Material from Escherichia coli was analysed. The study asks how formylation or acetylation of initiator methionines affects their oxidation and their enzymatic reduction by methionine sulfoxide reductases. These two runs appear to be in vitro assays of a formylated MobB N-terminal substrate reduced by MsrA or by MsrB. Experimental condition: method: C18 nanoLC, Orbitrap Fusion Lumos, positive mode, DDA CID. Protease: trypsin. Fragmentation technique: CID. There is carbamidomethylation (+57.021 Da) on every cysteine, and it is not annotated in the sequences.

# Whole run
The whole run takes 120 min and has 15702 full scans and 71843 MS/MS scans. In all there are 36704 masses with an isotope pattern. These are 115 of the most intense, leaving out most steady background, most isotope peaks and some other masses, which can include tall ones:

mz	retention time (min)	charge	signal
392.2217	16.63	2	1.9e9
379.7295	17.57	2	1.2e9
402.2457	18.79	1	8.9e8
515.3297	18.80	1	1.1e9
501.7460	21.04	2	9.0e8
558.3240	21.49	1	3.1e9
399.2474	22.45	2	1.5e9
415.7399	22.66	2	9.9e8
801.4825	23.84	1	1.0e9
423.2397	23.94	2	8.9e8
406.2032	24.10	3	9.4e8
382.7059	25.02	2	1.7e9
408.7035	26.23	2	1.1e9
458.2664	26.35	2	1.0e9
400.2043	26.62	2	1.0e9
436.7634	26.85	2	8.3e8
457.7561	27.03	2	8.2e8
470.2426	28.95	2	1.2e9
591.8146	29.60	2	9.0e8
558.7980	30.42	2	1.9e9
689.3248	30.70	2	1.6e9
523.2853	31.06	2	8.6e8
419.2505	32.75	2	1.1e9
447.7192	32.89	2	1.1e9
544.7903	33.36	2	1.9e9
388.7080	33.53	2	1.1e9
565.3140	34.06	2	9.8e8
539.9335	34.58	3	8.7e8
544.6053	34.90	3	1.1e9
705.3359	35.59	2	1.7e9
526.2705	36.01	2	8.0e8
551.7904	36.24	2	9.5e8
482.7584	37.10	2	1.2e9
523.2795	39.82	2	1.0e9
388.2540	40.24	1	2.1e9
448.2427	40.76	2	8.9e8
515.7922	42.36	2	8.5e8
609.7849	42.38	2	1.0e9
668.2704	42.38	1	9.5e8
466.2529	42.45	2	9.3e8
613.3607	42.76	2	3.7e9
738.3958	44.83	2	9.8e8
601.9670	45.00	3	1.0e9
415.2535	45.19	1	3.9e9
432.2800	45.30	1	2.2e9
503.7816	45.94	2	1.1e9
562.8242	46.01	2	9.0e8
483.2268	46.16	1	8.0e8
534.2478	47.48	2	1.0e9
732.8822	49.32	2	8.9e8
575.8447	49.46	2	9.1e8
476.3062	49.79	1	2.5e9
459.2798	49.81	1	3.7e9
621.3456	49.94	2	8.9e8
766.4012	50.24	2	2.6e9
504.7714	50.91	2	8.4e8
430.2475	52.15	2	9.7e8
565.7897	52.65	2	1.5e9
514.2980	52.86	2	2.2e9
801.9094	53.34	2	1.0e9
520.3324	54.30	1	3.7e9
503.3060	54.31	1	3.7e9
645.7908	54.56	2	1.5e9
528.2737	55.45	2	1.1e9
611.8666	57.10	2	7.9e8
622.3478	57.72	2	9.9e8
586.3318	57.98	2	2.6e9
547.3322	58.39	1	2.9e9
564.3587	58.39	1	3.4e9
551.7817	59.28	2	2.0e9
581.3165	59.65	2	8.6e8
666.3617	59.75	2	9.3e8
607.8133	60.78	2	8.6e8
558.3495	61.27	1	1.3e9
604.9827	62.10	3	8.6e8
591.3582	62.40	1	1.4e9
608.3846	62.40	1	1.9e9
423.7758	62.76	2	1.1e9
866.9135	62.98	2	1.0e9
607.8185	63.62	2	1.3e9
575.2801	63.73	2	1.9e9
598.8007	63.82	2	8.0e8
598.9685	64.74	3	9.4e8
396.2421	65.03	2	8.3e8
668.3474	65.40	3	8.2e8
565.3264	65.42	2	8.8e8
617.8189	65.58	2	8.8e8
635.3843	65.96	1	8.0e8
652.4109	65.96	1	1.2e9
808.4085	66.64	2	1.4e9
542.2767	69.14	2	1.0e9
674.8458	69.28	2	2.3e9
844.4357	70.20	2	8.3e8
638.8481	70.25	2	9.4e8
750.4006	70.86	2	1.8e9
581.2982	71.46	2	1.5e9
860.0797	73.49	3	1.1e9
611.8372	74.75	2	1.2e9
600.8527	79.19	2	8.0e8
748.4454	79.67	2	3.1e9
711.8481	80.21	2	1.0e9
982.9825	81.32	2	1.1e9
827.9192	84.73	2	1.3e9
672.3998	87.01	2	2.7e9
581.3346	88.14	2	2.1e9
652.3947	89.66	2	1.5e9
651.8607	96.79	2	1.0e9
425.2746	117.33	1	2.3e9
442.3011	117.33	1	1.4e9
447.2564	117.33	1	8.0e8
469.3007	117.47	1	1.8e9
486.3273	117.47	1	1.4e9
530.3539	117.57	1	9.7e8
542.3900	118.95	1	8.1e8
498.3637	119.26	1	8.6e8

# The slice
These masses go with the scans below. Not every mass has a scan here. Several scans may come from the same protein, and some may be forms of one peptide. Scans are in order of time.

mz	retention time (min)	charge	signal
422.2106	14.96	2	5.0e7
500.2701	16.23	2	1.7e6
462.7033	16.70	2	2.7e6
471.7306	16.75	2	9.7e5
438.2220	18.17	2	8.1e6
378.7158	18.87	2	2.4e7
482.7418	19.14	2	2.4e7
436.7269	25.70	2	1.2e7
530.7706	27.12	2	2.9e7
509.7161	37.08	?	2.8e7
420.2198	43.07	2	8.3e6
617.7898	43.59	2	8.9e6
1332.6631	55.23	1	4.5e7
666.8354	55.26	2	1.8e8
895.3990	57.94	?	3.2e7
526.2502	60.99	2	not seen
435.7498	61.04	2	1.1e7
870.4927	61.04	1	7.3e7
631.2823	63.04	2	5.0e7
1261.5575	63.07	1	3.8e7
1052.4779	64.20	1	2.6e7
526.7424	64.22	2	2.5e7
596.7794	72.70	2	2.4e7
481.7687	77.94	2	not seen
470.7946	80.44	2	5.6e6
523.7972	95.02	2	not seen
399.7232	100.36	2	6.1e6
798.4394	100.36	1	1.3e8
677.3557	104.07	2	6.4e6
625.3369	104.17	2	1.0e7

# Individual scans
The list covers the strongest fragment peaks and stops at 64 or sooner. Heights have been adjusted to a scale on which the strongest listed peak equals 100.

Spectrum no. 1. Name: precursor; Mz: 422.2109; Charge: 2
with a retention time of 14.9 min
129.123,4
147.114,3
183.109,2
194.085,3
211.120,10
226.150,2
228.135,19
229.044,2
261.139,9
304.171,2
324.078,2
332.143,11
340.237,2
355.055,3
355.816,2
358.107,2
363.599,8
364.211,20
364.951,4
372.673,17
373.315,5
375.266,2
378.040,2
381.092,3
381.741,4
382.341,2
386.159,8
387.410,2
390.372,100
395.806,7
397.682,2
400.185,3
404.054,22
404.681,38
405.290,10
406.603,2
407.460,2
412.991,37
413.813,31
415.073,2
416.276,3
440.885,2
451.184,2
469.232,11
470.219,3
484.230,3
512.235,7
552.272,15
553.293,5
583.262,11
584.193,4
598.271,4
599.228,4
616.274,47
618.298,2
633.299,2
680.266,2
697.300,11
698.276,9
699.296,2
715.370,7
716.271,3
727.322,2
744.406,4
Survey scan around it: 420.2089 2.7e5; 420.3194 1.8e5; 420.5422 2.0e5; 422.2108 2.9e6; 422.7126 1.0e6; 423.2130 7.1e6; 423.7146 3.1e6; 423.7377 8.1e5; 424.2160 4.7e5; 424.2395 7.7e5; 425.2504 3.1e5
Ranking:
1. VQM[Oxidation]HANK | 99%
Protein: Elongation factor G (fusA, P0A6N0)
Peak identities:
m/z 147.114: y1
m/z 228.135: b2
m/z 372.673: y6 2+
m/z 469.232: y4
m/z 484.230: a4
m/z 512.235: b4
m/z 583.262: b5
m/z 616.274: y5
m/z 633.299: b6-CH4SO
m/z 680.266: b6-NH3
m/z 697.300: b6
m/z 727.322: y6-NH3

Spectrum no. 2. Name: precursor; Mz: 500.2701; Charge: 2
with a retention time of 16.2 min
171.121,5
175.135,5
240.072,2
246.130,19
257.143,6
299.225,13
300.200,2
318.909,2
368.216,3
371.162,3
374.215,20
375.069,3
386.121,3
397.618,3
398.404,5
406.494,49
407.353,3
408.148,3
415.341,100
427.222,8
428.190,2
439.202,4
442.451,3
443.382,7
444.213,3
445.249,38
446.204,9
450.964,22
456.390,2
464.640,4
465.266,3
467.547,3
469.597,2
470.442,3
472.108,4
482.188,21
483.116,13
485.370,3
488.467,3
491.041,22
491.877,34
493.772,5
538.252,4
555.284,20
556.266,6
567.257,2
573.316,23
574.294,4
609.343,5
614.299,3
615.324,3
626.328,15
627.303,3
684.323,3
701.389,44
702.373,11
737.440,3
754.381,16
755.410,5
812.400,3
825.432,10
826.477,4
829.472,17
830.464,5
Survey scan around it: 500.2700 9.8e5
Ranking:
1. AVQQQAQAR | 99%
Protein: Flagellar M-ring protein (fliF, P25798)
Peak identities:
m/z 374.215: y3
m/z 427.222: b4
m/z 445.249: y4
m/z 538.252: b5-NH3
m/z 555.284: b5
m/z 556.266: y5-NH3
m/z 573.316: y5
m/z 626.328: b6
m/z 684.323: y6-NH3
m/z 701.389: y6
m/z 754.381: b7
m/z 812.400: y7-NH3
m/z 825.432: b8

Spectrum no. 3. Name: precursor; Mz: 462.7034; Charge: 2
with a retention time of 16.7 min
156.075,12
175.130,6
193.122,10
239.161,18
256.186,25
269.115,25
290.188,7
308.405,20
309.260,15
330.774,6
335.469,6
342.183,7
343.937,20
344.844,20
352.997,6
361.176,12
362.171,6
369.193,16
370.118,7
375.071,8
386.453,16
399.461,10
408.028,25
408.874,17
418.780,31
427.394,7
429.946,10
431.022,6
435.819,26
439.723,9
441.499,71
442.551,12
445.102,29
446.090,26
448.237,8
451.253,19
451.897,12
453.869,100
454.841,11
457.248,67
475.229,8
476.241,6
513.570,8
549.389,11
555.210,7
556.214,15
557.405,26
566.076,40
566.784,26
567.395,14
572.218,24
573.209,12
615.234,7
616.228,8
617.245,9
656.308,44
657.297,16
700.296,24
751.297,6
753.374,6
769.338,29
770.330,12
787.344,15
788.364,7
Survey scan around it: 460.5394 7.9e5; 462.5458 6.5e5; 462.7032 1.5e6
Ranking:
1. HMTADAAAH | 75%
Protein: Phosphoenolpyruvate-protein phosphotransferase (ptsI, P08839), if the peptide is right
Peak identities:
m/z 156.075: y1
m/z 269.115: b2
m/z 369.193: y4
m/z 556.214: b5
m/z 656.308: y7
m/z 769.338: b8
m/z 770.330: b8 isotope
m/z 787.344: y8

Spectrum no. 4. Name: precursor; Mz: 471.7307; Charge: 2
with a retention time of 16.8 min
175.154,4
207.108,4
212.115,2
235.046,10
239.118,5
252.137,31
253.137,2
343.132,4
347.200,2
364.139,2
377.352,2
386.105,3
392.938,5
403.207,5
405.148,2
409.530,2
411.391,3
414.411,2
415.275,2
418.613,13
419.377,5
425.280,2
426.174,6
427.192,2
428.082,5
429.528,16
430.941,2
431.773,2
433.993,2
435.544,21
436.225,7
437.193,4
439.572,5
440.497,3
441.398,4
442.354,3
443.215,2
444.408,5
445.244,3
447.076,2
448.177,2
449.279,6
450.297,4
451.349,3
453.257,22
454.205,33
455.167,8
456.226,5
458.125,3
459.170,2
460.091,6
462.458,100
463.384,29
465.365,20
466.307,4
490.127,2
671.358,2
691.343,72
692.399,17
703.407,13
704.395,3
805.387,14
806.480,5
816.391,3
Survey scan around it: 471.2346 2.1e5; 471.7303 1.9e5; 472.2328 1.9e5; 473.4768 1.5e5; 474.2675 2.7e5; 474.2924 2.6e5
Ranking:
1. HNPQAGYR | 90%
Protein: Tyrosine-specific transport system (tyrP, P0AAD4)
Peak identities:
m/z 239.118: b4 2+
m/z 403.207: y7 2+
m/z 691.343: y6
m/z 805.387: y7

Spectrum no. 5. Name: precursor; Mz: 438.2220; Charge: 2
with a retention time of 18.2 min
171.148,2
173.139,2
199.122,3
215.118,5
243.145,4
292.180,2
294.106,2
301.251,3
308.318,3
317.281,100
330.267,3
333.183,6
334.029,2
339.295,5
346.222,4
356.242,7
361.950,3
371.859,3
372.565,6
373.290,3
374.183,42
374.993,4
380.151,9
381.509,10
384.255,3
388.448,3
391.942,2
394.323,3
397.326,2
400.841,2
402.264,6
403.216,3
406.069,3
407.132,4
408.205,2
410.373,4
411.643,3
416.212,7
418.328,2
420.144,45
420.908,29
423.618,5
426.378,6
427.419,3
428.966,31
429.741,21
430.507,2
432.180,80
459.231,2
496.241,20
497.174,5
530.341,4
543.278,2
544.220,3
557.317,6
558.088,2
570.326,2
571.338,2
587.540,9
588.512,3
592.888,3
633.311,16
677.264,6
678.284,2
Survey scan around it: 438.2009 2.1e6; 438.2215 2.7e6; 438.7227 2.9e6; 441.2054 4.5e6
Ranking:
1. LEHYTGR | 90%
Protein: Ribonuclease G (rng, P0A9J2)
Peak identities:
m/z 215.118: y2-NH3
m/z 333.183: y3
m/z 496.241: y4
m/z 633.311: y5

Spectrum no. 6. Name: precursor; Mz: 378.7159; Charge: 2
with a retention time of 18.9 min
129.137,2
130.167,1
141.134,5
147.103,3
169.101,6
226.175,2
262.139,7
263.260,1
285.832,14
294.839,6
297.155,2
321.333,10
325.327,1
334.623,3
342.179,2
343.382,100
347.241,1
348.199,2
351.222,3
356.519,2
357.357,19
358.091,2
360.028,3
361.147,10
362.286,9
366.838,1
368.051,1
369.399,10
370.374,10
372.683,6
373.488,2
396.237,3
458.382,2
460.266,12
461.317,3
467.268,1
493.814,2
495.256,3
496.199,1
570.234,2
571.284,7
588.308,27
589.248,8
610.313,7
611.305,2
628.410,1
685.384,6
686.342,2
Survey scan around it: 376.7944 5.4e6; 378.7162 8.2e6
Ranking:
1. APQVVDK | 90%
Protein: Chaperone SurA (surA, P0ABZ8)
Peak identities:
m/z 169.101: b2
m/z 262.139: y2
m/z 297.155: b3
m/z 396.237: b4
m/z 460.266: y4
m/z 610.313: b6
m/z 685.384: y6

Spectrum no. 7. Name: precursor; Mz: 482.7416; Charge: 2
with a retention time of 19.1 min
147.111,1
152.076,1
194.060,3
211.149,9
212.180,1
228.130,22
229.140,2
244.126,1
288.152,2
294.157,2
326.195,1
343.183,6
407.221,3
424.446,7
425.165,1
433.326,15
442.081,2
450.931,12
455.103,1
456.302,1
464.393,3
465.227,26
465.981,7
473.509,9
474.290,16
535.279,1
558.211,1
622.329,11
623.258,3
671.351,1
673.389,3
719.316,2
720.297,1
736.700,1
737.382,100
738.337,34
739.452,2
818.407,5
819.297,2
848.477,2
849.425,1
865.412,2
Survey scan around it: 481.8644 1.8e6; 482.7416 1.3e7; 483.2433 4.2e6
Ranking:
1. VQDSQLM[Oxidation]K | 90%
Protein: Riboflavin synthase (ribC, P0AFU8)
Peak identities:
m/z 147.111: y1
m/z 228.130: b2
m/z 294.157: y2
m/z 407.221: y3
m/z 535.279: y4
m/z 622.329: y5
m/z 671.351: b6
m/z 719.316: y6-H2O
m/z 720.297: y6-NH3
m/z 865.412: y7

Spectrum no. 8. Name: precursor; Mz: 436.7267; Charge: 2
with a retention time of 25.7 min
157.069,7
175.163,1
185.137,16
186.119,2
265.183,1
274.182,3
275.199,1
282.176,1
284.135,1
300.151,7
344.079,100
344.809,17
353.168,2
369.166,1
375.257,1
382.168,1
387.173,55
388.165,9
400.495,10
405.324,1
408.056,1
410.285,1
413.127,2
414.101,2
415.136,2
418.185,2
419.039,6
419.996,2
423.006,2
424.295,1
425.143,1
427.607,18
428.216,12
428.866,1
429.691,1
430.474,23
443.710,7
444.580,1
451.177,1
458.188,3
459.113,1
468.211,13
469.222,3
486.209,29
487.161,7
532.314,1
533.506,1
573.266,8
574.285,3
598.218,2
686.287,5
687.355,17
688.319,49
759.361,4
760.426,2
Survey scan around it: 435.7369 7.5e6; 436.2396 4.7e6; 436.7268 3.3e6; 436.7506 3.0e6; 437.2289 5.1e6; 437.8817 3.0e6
Ranking:
1. LADSVPDR | 98%
Protein: Glutathione S-transferase GstA (gstA, P0A9D3)
Peak identities:
m/z 300.151: b3
m/z 369.166: b4-H2O
m/z 387.173: b4
m/z 428.216: prec-NH3 2+
m/z 469.222: y4-NH3
m/z 688.319: y6
m/z 759.361: y7

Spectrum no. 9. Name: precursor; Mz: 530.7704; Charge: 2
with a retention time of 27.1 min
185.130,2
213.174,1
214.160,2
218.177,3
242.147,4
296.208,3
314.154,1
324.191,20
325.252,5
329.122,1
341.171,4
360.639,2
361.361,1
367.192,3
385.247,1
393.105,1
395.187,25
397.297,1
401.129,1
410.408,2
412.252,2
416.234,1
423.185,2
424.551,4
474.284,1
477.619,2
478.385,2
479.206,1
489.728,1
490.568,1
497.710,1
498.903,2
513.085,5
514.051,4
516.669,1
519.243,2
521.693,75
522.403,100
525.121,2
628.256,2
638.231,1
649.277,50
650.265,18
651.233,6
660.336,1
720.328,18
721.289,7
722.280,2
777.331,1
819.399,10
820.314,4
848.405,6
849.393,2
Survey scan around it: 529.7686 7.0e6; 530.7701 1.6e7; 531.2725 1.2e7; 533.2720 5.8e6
Ranking:
1. QLVAPEM[Oxidation]EK | 99%
Protein: 7alpha-hydroxysteroid dehydrogenase (hdhA, P0AET9)
Peak identities:
m/z 242.147: b2
m/z 324.191: b3-NH3
m/z 412.252: b4
m/z 423.185: y3
m/z 649.277: y5
m/z 720.328: y6
m/z 819.399: y7

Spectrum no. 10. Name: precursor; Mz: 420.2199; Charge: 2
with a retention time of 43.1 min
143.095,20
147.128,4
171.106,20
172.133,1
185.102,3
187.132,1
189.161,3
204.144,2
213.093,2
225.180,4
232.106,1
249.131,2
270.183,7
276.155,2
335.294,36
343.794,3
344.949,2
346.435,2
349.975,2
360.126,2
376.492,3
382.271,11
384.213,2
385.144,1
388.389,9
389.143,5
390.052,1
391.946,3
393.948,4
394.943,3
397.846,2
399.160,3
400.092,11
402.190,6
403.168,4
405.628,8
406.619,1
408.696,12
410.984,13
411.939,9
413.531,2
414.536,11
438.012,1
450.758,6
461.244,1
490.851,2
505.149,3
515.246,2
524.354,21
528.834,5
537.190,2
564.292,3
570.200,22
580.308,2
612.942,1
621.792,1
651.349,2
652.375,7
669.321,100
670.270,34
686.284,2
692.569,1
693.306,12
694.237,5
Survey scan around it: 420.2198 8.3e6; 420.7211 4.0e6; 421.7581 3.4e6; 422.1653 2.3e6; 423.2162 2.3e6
Ranking:
1. GIVM[Oxidation]FEK | 90%
Protein: Iron-sulfur cluster carrier protein (mrp, P0AF08)
Peak identities:
m/z 171.106: b2
m/z 270.183: b3
m/z 276.155: y2
m/z 564.292: b5
m/z 669.321: y5
m/z 693.306: b6

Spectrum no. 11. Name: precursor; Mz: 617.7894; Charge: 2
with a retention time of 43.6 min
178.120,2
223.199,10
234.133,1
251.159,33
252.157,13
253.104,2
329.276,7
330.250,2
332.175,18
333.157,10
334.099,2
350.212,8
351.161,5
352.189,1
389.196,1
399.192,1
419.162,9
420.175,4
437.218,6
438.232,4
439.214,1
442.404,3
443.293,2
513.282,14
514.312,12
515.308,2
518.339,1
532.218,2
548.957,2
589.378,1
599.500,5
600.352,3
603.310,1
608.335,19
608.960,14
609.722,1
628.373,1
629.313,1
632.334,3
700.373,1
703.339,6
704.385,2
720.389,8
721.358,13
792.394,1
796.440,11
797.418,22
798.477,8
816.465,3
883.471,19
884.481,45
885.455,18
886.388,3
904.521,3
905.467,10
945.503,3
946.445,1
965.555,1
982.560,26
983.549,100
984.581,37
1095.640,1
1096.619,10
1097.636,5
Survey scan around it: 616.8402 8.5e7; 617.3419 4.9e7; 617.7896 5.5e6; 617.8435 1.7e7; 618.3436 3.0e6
Ranking:
1. CEEIANELTR | 90%
Protein: Uncharacterized protein YffS (yffS, P76550)
Peak identities:
m/z 352.189: y6 2+
m/z 532.218: b4
m/z 632.334: y5
m/z 798.477: y7-H2O
m/z 816.465: y7
m/z 945.503: y8

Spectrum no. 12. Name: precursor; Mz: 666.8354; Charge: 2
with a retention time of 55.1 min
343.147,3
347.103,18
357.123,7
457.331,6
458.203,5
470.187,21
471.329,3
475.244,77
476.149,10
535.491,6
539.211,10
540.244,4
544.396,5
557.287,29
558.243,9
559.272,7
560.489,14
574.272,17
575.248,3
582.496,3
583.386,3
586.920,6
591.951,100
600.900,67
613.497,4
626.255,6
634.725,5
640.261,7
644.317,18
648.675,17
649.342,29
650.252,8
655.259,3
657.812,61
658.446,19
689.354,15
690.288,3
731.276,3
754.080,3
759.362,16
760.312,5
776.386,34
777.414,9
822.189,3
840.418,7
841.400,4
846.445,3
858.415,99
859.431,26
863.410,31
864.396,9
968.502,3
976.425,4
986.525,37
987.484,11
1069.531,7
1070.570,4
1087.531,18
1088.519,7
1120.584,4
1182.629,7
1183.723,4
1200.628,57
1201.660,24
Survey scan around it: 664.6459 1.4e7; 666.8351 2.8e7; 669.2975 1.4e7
Ranking:
1. IDQLSSDVQTLN | 99%
Protein: Major outer membrane lipoprotein Lpp (lpp, P69778)
Peak identities:
m/z 475.244: y4
m/z 557.287: b5
m/z 644.317: b6
m/z 657.812: prec-H2O 2+
m/z 689.354: y6
m/z 759.362: b7
m/z 776.386: y7
m/z 840.418: b8-H2O
m/z 841.400: b8-NH3
m/z 858.415: b8
m/z 859.431: b8 isotope
m/z 863.410: y8
m/z 968.502: b9-H2O
m/z 1069.531: b10-H2O
m/z 1087.531: b10
m/z 1088.519: b10 isotope
m/z 1182.629: b11-H2O
m/z 1200.628: b11

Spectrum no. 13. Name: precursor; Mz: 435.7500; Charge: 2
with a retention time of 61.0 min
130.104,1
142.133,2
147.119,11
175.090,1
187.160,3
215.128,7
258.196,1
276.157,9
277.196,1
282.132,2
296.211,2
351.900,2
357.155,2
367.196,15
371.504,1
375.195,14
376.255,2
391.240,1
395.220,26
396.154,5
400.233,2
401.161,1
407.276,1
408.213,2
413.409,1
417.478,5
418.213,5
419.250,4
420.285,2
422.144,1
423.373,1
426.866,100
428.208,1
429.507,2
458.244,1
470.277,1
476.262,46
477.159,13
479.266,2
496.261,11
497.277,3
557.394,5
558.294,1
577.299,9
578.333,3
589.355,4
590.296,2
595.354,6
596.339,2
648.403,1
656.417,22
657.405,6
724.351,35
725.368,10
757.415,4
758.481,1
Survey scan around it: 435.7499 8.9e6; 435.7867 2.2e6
Ranking:
1. [Gln->pyro-Glu]-QGLLTVEK | 99%
Protein: Aconitate hydratase B (acnB, P36683)
Peak identities:
m/z 276.157: y2
m/z 282.132: b3
m/z 395.220: b4
m/z 458.244: y4-H2O
m/z 476.262: y4
m/z 479.266: b5-NH3
m/z 496.261: b5
m/z 578.333: b6-NH3
m/z 589.355: y5
m/z 595.354: b6

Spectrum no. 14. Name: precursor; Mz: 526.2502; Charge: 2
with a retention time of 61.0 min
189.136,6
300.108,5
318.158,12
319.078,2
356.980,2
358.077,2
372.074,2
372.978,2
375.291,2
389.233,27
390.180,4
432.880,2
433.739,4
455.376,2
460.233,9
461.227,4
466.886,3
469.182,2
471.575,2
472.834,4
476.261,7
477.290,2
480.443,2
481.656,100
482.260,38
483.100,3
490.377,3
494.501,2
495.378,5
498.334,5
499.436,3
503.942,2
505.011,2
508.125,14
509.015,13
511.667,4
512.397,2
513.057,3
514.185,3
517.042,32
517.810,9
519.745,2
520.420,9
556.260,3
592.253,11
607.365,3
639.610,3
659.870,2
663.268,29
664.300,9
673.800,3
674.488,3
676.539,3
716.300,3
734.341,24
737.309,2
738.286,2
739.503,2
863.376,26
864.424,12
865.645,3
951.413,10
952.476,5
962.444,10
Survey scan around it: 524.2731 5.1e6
Ranking:
1. VETDFAAEVA | 80%
Protein: Elongation factor Ts (tsf, P0A6P3), if the peptide is right
Peak identities:
m/z 318.158: y3
m/z 460.233: y5
m/z 592.253: b5
m/z 663.268: b6
m/z 716.300: b7-H2O
m/z 734.341: b7
m/z 863.376: b8
m/z 962.444: b9

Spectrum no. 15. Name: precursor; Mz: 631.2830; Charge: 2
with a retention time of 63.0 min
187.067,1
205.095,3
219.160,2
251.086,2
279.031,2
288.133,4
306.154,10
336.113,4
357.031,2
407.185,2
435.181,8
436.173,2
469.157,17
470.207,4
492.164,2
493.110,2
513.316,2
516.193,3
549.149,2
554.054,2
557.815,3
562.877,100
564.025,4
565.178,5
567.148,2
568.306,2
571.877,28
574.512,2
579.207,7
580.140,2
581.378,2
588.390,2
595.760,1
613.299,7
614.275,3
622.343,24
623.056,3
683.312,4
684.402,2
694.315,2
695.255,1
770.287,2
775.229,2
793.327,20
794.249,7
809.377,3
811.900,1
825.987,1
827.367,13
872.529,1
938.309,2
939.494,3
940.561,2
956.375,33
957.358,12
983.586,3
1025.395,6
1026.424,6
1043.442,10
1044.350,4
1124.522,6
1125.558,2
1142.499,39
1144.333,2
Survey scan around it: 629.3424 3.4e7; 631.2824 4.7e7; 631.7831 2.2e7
Ranking:
1. DYGVGSDVYSVT | 99%
Protein: Pyruvate dehydrogenase E1 component (aceE, P0AFG9)
Peak identities:
m/z 306.154: y3
m/z 336.113: b3
m/z 407.185: a4
m/z 435.181: b4
m/z 568.306: y5
m/z 683.312: y6
m/z 793.327: b8
m/z 809.377: y8-H2O
m/z 827.367: y8
m/z 956.375: b9
m/z 1025.395: b10-H2O
m/z 1043.442: b10
m/z 1124.522: b11-H2O
m/z 1142.499: b11

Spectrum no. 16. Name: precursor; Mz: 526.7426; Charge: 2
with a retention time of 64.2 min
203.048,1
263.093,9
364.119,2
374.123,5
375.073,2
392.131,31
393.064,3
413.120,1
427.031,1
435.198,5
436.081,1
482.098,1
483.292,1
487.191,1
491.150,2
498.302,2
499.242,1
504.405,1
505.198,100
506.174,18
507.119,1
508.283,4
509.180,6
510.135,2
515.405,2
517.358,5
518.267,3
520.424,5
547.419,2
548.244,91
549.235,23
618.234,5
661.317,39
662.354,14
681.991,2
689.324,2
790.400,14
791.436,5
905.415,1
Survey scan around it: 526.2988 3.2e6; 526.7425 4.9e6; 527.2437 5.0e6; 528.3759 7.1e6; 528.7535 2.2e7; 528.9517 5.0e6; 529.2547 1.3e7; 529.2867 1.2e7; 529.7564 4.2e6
Ranking:
1. AYEALLEDE | 99%
Protein: Glycine cleavage system H protein (gcvH, P0A6U0)
Peak identities:
m/z 263.093: y2
m/z 374.123: y3-H2O
m/z 392.131: y3
m/z 435.198: b4
m/z 487.191: y4-H2O
m/z 505.198: y4
m/z 689.324: y6
m/z 790.400: b7
m/z 905.415: b8

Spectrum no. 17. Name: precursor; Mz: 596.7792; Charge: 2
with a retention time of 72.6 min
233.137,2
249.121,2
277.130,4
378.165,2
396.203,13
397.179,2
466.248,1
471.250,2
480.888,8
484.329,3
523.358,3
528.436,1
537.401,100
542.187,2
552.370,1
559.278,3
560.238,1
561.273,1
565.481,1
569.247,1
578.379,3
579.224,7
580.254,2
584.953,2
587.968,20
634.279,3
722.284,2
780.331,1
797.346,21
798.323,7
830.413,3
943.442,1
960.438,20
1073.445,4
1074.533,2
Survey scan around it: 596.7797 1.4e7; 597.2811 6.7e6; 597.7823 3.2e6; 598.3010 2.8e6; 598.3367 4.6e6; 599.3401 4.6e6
Ranking:
1. QENVYYYIT | 70%
Protein: Pyruvate dehydrogenase E1 component (aceE, P0AFG9), if the peptide is right
Peak identities:
m/z 396.203: y3
m/z 559.278: y4
m/z 634.279: b5
m/z 780.331: b6-NH3
m/z 797.346: b6
m/z 960.438: b7

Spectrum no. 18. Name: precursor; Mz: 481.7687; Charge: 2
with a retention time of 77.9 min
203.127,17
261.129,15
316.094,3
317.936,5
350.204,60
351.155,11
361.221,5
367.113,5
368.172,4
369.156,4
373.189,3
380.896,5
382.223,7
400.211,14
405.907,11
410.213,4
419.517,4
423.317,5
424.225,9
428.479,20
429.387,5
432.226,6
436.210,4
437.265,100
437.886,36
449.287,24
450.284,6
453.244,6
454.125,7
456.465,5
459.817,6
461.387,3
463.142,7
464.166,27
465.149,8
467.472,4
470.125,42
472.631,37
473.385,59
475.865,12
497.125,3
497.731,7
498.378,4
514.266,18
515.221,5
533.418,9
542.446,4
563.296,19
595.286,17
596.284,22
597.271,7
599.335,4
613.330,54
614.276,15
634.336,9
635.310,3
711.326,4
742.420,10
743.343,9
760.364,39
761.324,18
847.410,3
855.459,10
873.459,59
Ranking:
1. LGTGANVFLA | 99%
Protein: Aconitate hydratase B (acnB, P36683)
Peak identities:
m/z 350.204: y3
m/z 382.223: b5-H2O
m/z 400.211: b5
m/z 432.226: int(ANVF)
m/z 449.287: y4
m/z 450.284: y4 isotope
m/z 514.266: b6
m/z 563.296: y5
m/z 596.284: b7-NH3
m/z 613.330: b7
m/z 634.336: y6
m/z 743.343: b8-NH3
m/z 760.364: b8
m/z 855.459: b9-H2O
m/z 873.459: b9

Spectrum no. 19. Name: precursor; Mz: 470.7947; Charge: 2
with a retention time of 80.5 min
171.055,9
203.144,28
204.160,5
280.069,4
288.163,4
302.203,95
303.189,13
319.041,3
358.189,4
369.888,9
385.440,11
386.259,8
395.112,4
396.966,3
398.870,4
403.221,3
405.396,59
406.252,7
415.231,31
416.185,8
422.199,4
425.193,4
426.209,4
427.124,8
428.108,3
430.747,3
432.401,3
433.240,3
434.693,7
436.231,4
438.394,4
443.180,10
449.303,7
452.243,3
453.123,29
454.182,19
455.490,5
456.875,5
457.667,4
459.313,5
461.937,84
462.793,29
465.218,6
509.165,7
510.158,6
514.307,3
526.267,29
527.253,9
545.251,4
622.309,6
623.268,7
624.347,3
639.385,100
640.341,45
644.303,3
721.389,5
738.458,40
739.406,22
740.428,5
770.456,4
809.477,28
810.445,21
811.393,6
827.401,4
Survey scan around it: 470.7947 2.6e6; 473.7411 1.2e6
Ranking:
1. LANQVIVAL | 30%
Protein: 2-hydroxy-3-oxopropionate reductase (garR, P0ABQ2), if the peptide is right
Peak identities:
m/z 203.144: y2
m/z 302.203: y3
m/z 639.385: b6
m/z 738.458: b7
m/z 739.406: y7-NH3
m/z 809.477: b8
m/z 810.445: y8-NH3

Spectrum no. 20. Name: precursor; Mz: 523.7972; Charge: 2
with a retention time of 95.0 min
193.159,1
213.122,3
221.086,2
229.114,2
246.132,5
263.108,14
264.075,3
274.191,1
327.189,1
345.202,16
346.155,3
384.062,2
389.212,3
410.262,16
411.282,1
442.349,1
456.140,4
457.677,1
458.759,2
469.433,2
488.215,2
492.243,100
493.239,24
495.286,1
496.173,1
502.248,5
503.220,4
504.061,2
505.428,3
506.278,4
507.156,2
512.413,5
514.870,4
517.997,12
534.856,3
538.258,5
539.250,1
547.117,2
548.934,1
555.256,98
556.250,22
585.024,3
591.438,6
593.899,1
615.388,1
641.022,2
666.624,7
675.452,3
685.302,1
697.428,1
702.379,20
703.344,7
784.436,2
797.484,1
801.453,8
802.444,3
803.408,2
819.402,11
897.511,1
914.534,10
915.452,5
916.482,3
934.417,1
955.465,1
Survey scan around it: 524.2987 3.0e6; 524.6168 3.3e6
Ranking:
1. LDNLVFVIN | 75%
Protein: Pyruvate dehydrogenase E1 component (aceE, P0AFG9), if the peptide is right
Peak identities:
m/z 229.114: b2
m/z 345.202: y3
m/z 702.379: b6
m/z 784.436: b7-NH3
m/z 801.453: b7
m/z 802.444: b7 isotope
m/z 897.511: b8-NH3
m/z 914.534: b8
m/z 916.482: y8-NH3

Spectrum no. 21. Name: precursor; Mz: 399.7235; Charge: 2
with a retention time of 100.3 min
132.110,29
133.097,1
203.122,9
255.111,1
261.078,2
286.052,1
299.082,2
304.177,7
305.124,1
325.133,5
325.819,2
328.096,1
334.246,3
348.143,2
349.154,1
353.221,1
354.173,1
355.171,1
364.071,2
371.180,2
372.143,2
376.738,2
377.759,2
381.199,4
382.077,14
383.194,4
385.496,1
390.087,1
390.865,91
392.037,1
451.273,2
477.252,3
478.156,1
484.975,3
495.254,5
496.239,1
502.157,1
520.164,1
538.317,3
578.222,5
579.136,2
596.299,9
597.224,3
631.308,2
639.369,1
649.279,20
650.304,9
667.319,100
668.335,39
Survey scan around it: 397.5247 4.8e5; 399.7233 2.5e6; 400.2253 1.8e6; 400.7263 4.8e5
Ranking:
1. IFSFTAL | 95%
Protein: Small ribosomal subunit protein uS5 (rpsE, P0A7W3)
Peak identities:
m/z 304.177: y3
m/z 451.273: y4
m/z 477.252: b4-H2O
m/z 495.254: b4
m/z 596.299: b5
m/z 667.319: b6

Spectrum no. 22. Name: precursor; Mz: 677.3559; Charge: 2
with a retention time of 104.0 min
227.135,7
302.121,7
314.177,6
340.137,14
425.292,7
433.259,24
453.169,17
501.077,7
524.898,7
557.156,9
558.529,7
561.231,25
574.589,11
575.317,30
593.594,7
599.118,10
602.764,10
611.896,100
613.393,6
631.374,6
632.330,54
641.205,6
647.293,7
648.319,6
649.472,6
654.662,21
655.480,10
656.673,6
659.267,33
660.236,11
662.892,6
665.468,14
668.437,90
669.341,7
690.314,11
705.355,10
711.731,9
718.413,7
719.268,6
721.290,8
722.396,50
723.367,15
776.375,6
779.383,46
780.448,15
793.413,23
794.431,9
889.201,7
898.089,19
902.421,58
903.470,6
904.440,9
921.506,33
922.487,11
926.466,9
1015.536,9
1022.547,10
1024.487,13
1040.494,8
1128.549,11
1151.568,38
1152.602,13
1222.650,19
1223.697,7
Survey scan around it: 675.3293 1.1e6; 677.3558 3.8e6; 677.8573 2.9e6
Ranking:
1. LLSNFFAQTEAL | 99%
Protein: Glucose-6-phosphate isomerase (pgi, P0A6T2)
Peak identities:
m/z 314.177: y3-H2O
m/z 575.317: b5
m/z 632.330: y6
m/z 705.355: b6-NH3
m/z 722.396: b6
m/z 776.375: b7-NH3
m/z 779.383: y7
m/z 793.413: b7
m/z 903.470: b8-H2O
m/z 904.440: b8-NH3
m/z 921.506: b8
m/z 926.466: y8
m/z 1022.547: b9
m/z 1040.494: y9
m/z 1151.568: b10
m/z 1222.650: b11

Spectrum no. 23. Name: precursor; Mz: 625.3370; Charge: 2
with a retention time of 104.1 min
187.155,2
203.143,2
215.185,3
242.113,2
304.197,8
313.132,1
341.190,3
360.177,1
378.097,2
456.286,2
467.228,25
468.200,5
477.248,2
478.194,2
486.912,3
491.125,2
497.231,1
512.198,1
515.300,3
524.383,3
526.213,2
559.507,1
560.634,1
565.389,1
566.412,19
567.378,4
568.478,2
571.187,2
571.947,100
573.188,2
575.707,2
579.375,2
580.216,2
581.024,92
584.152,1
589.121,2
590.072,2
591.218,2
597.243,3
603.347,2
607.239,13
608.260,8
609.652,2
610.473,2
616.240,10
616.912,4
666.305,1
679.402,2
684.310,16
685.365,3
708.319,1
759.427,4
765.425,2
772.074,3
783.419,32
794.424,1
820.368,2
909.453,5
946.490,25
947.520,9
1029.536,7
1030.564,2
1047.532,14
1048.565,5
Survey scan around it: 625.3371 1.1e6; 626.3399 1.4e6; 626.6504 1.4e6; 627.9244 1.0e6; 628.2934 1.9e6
Ranking:
1. GALVDDIVYTIA | 99%
Protein: Phosphate acetyltransferase (pta, P0A9M8)
Peak identities:
m/z 203.143: y2
m/z 679.402: y6
m/z 765.425: b8-H2O
m/z 783.419: b8
m/z 794.424: y7
m/z 909.453: y8
m/z 946.490: b9
m/z 1029.536: b10-H2O
m/z 1047.532: b10

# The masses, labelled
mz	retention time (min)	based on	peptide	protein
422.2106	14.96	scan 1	VQM[Oxidation]HANK	fusA
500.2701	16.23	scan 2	AVQQQAQAR	fliF
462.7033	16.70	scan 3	HMTADAAAH (uncertain)	ptsI, if the peptide is right
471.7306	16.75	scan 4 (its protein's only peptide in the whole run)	HNPQAGYR	tyrP (rests on one peptide)
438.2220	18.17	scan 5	LEHYTGR	rng
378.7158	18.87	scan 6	APQVVDK	surA
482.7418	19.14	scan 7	VQDSQLM[Oxidation]K	ribC
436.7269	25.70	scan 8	LADSVPDR	gstA
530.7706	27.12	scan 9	QLVAPEM[Oxidation]EK	hdhA
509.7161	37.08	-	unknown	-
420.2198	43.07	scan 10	GIVM[Oxidation]FEK	mrp
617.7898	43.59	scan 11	CEEIANELTR	yffS
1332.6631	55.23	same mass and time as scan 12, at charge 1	IDQLSSDVQTLN	lpp
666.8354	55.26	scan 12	IDQLSSDVQTLN	lpp
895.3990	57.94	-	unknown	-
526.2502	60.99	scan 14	VETDFAAEVA (uncertain)	tsf, if the peptide is right
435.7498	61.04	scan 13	[Gln->pyro-Glu]-QGLLTVEK	acnB
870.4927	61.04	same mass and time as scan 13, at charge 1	[Gln->pyro-Glu]-QGLLTVEK	acnB
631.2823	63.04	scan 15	DYGVGSDVYSVT	aceE
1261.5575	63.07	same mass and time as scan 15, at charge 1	DYGVGSDVYSVT	aceE
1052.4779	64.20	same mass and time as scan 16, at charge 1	AYEALLEDE	gcvH
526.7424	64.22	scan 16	AYEALLEDE	gcvH
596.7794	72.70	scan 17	QENVYYYIT (uncertain)	aceE, if the peptide is right
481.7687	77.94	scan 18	LGTGANVFLA	acnB
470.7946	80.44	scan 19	LANQVIVAL (only a guess)	garR, if the peptide is right
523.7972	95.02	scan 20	LDNLVFVIN (uncertain)	aceE, if the peptide is right
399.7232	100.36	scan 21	IFSFTAL	rpsE
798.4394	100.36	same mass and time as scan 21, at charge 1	IFSFTAL	rpsE
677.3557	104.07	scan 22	LLSNFFAQTEAL	pgi
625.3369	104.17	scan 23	GALVDDIVYTIA	pta

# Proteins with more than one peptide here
- Scans 13 and 18: 2 peptides of Aconitate hydratase B (acnB, P36683). These scans cover residues 560-567 and 797-806 of its 865 residues.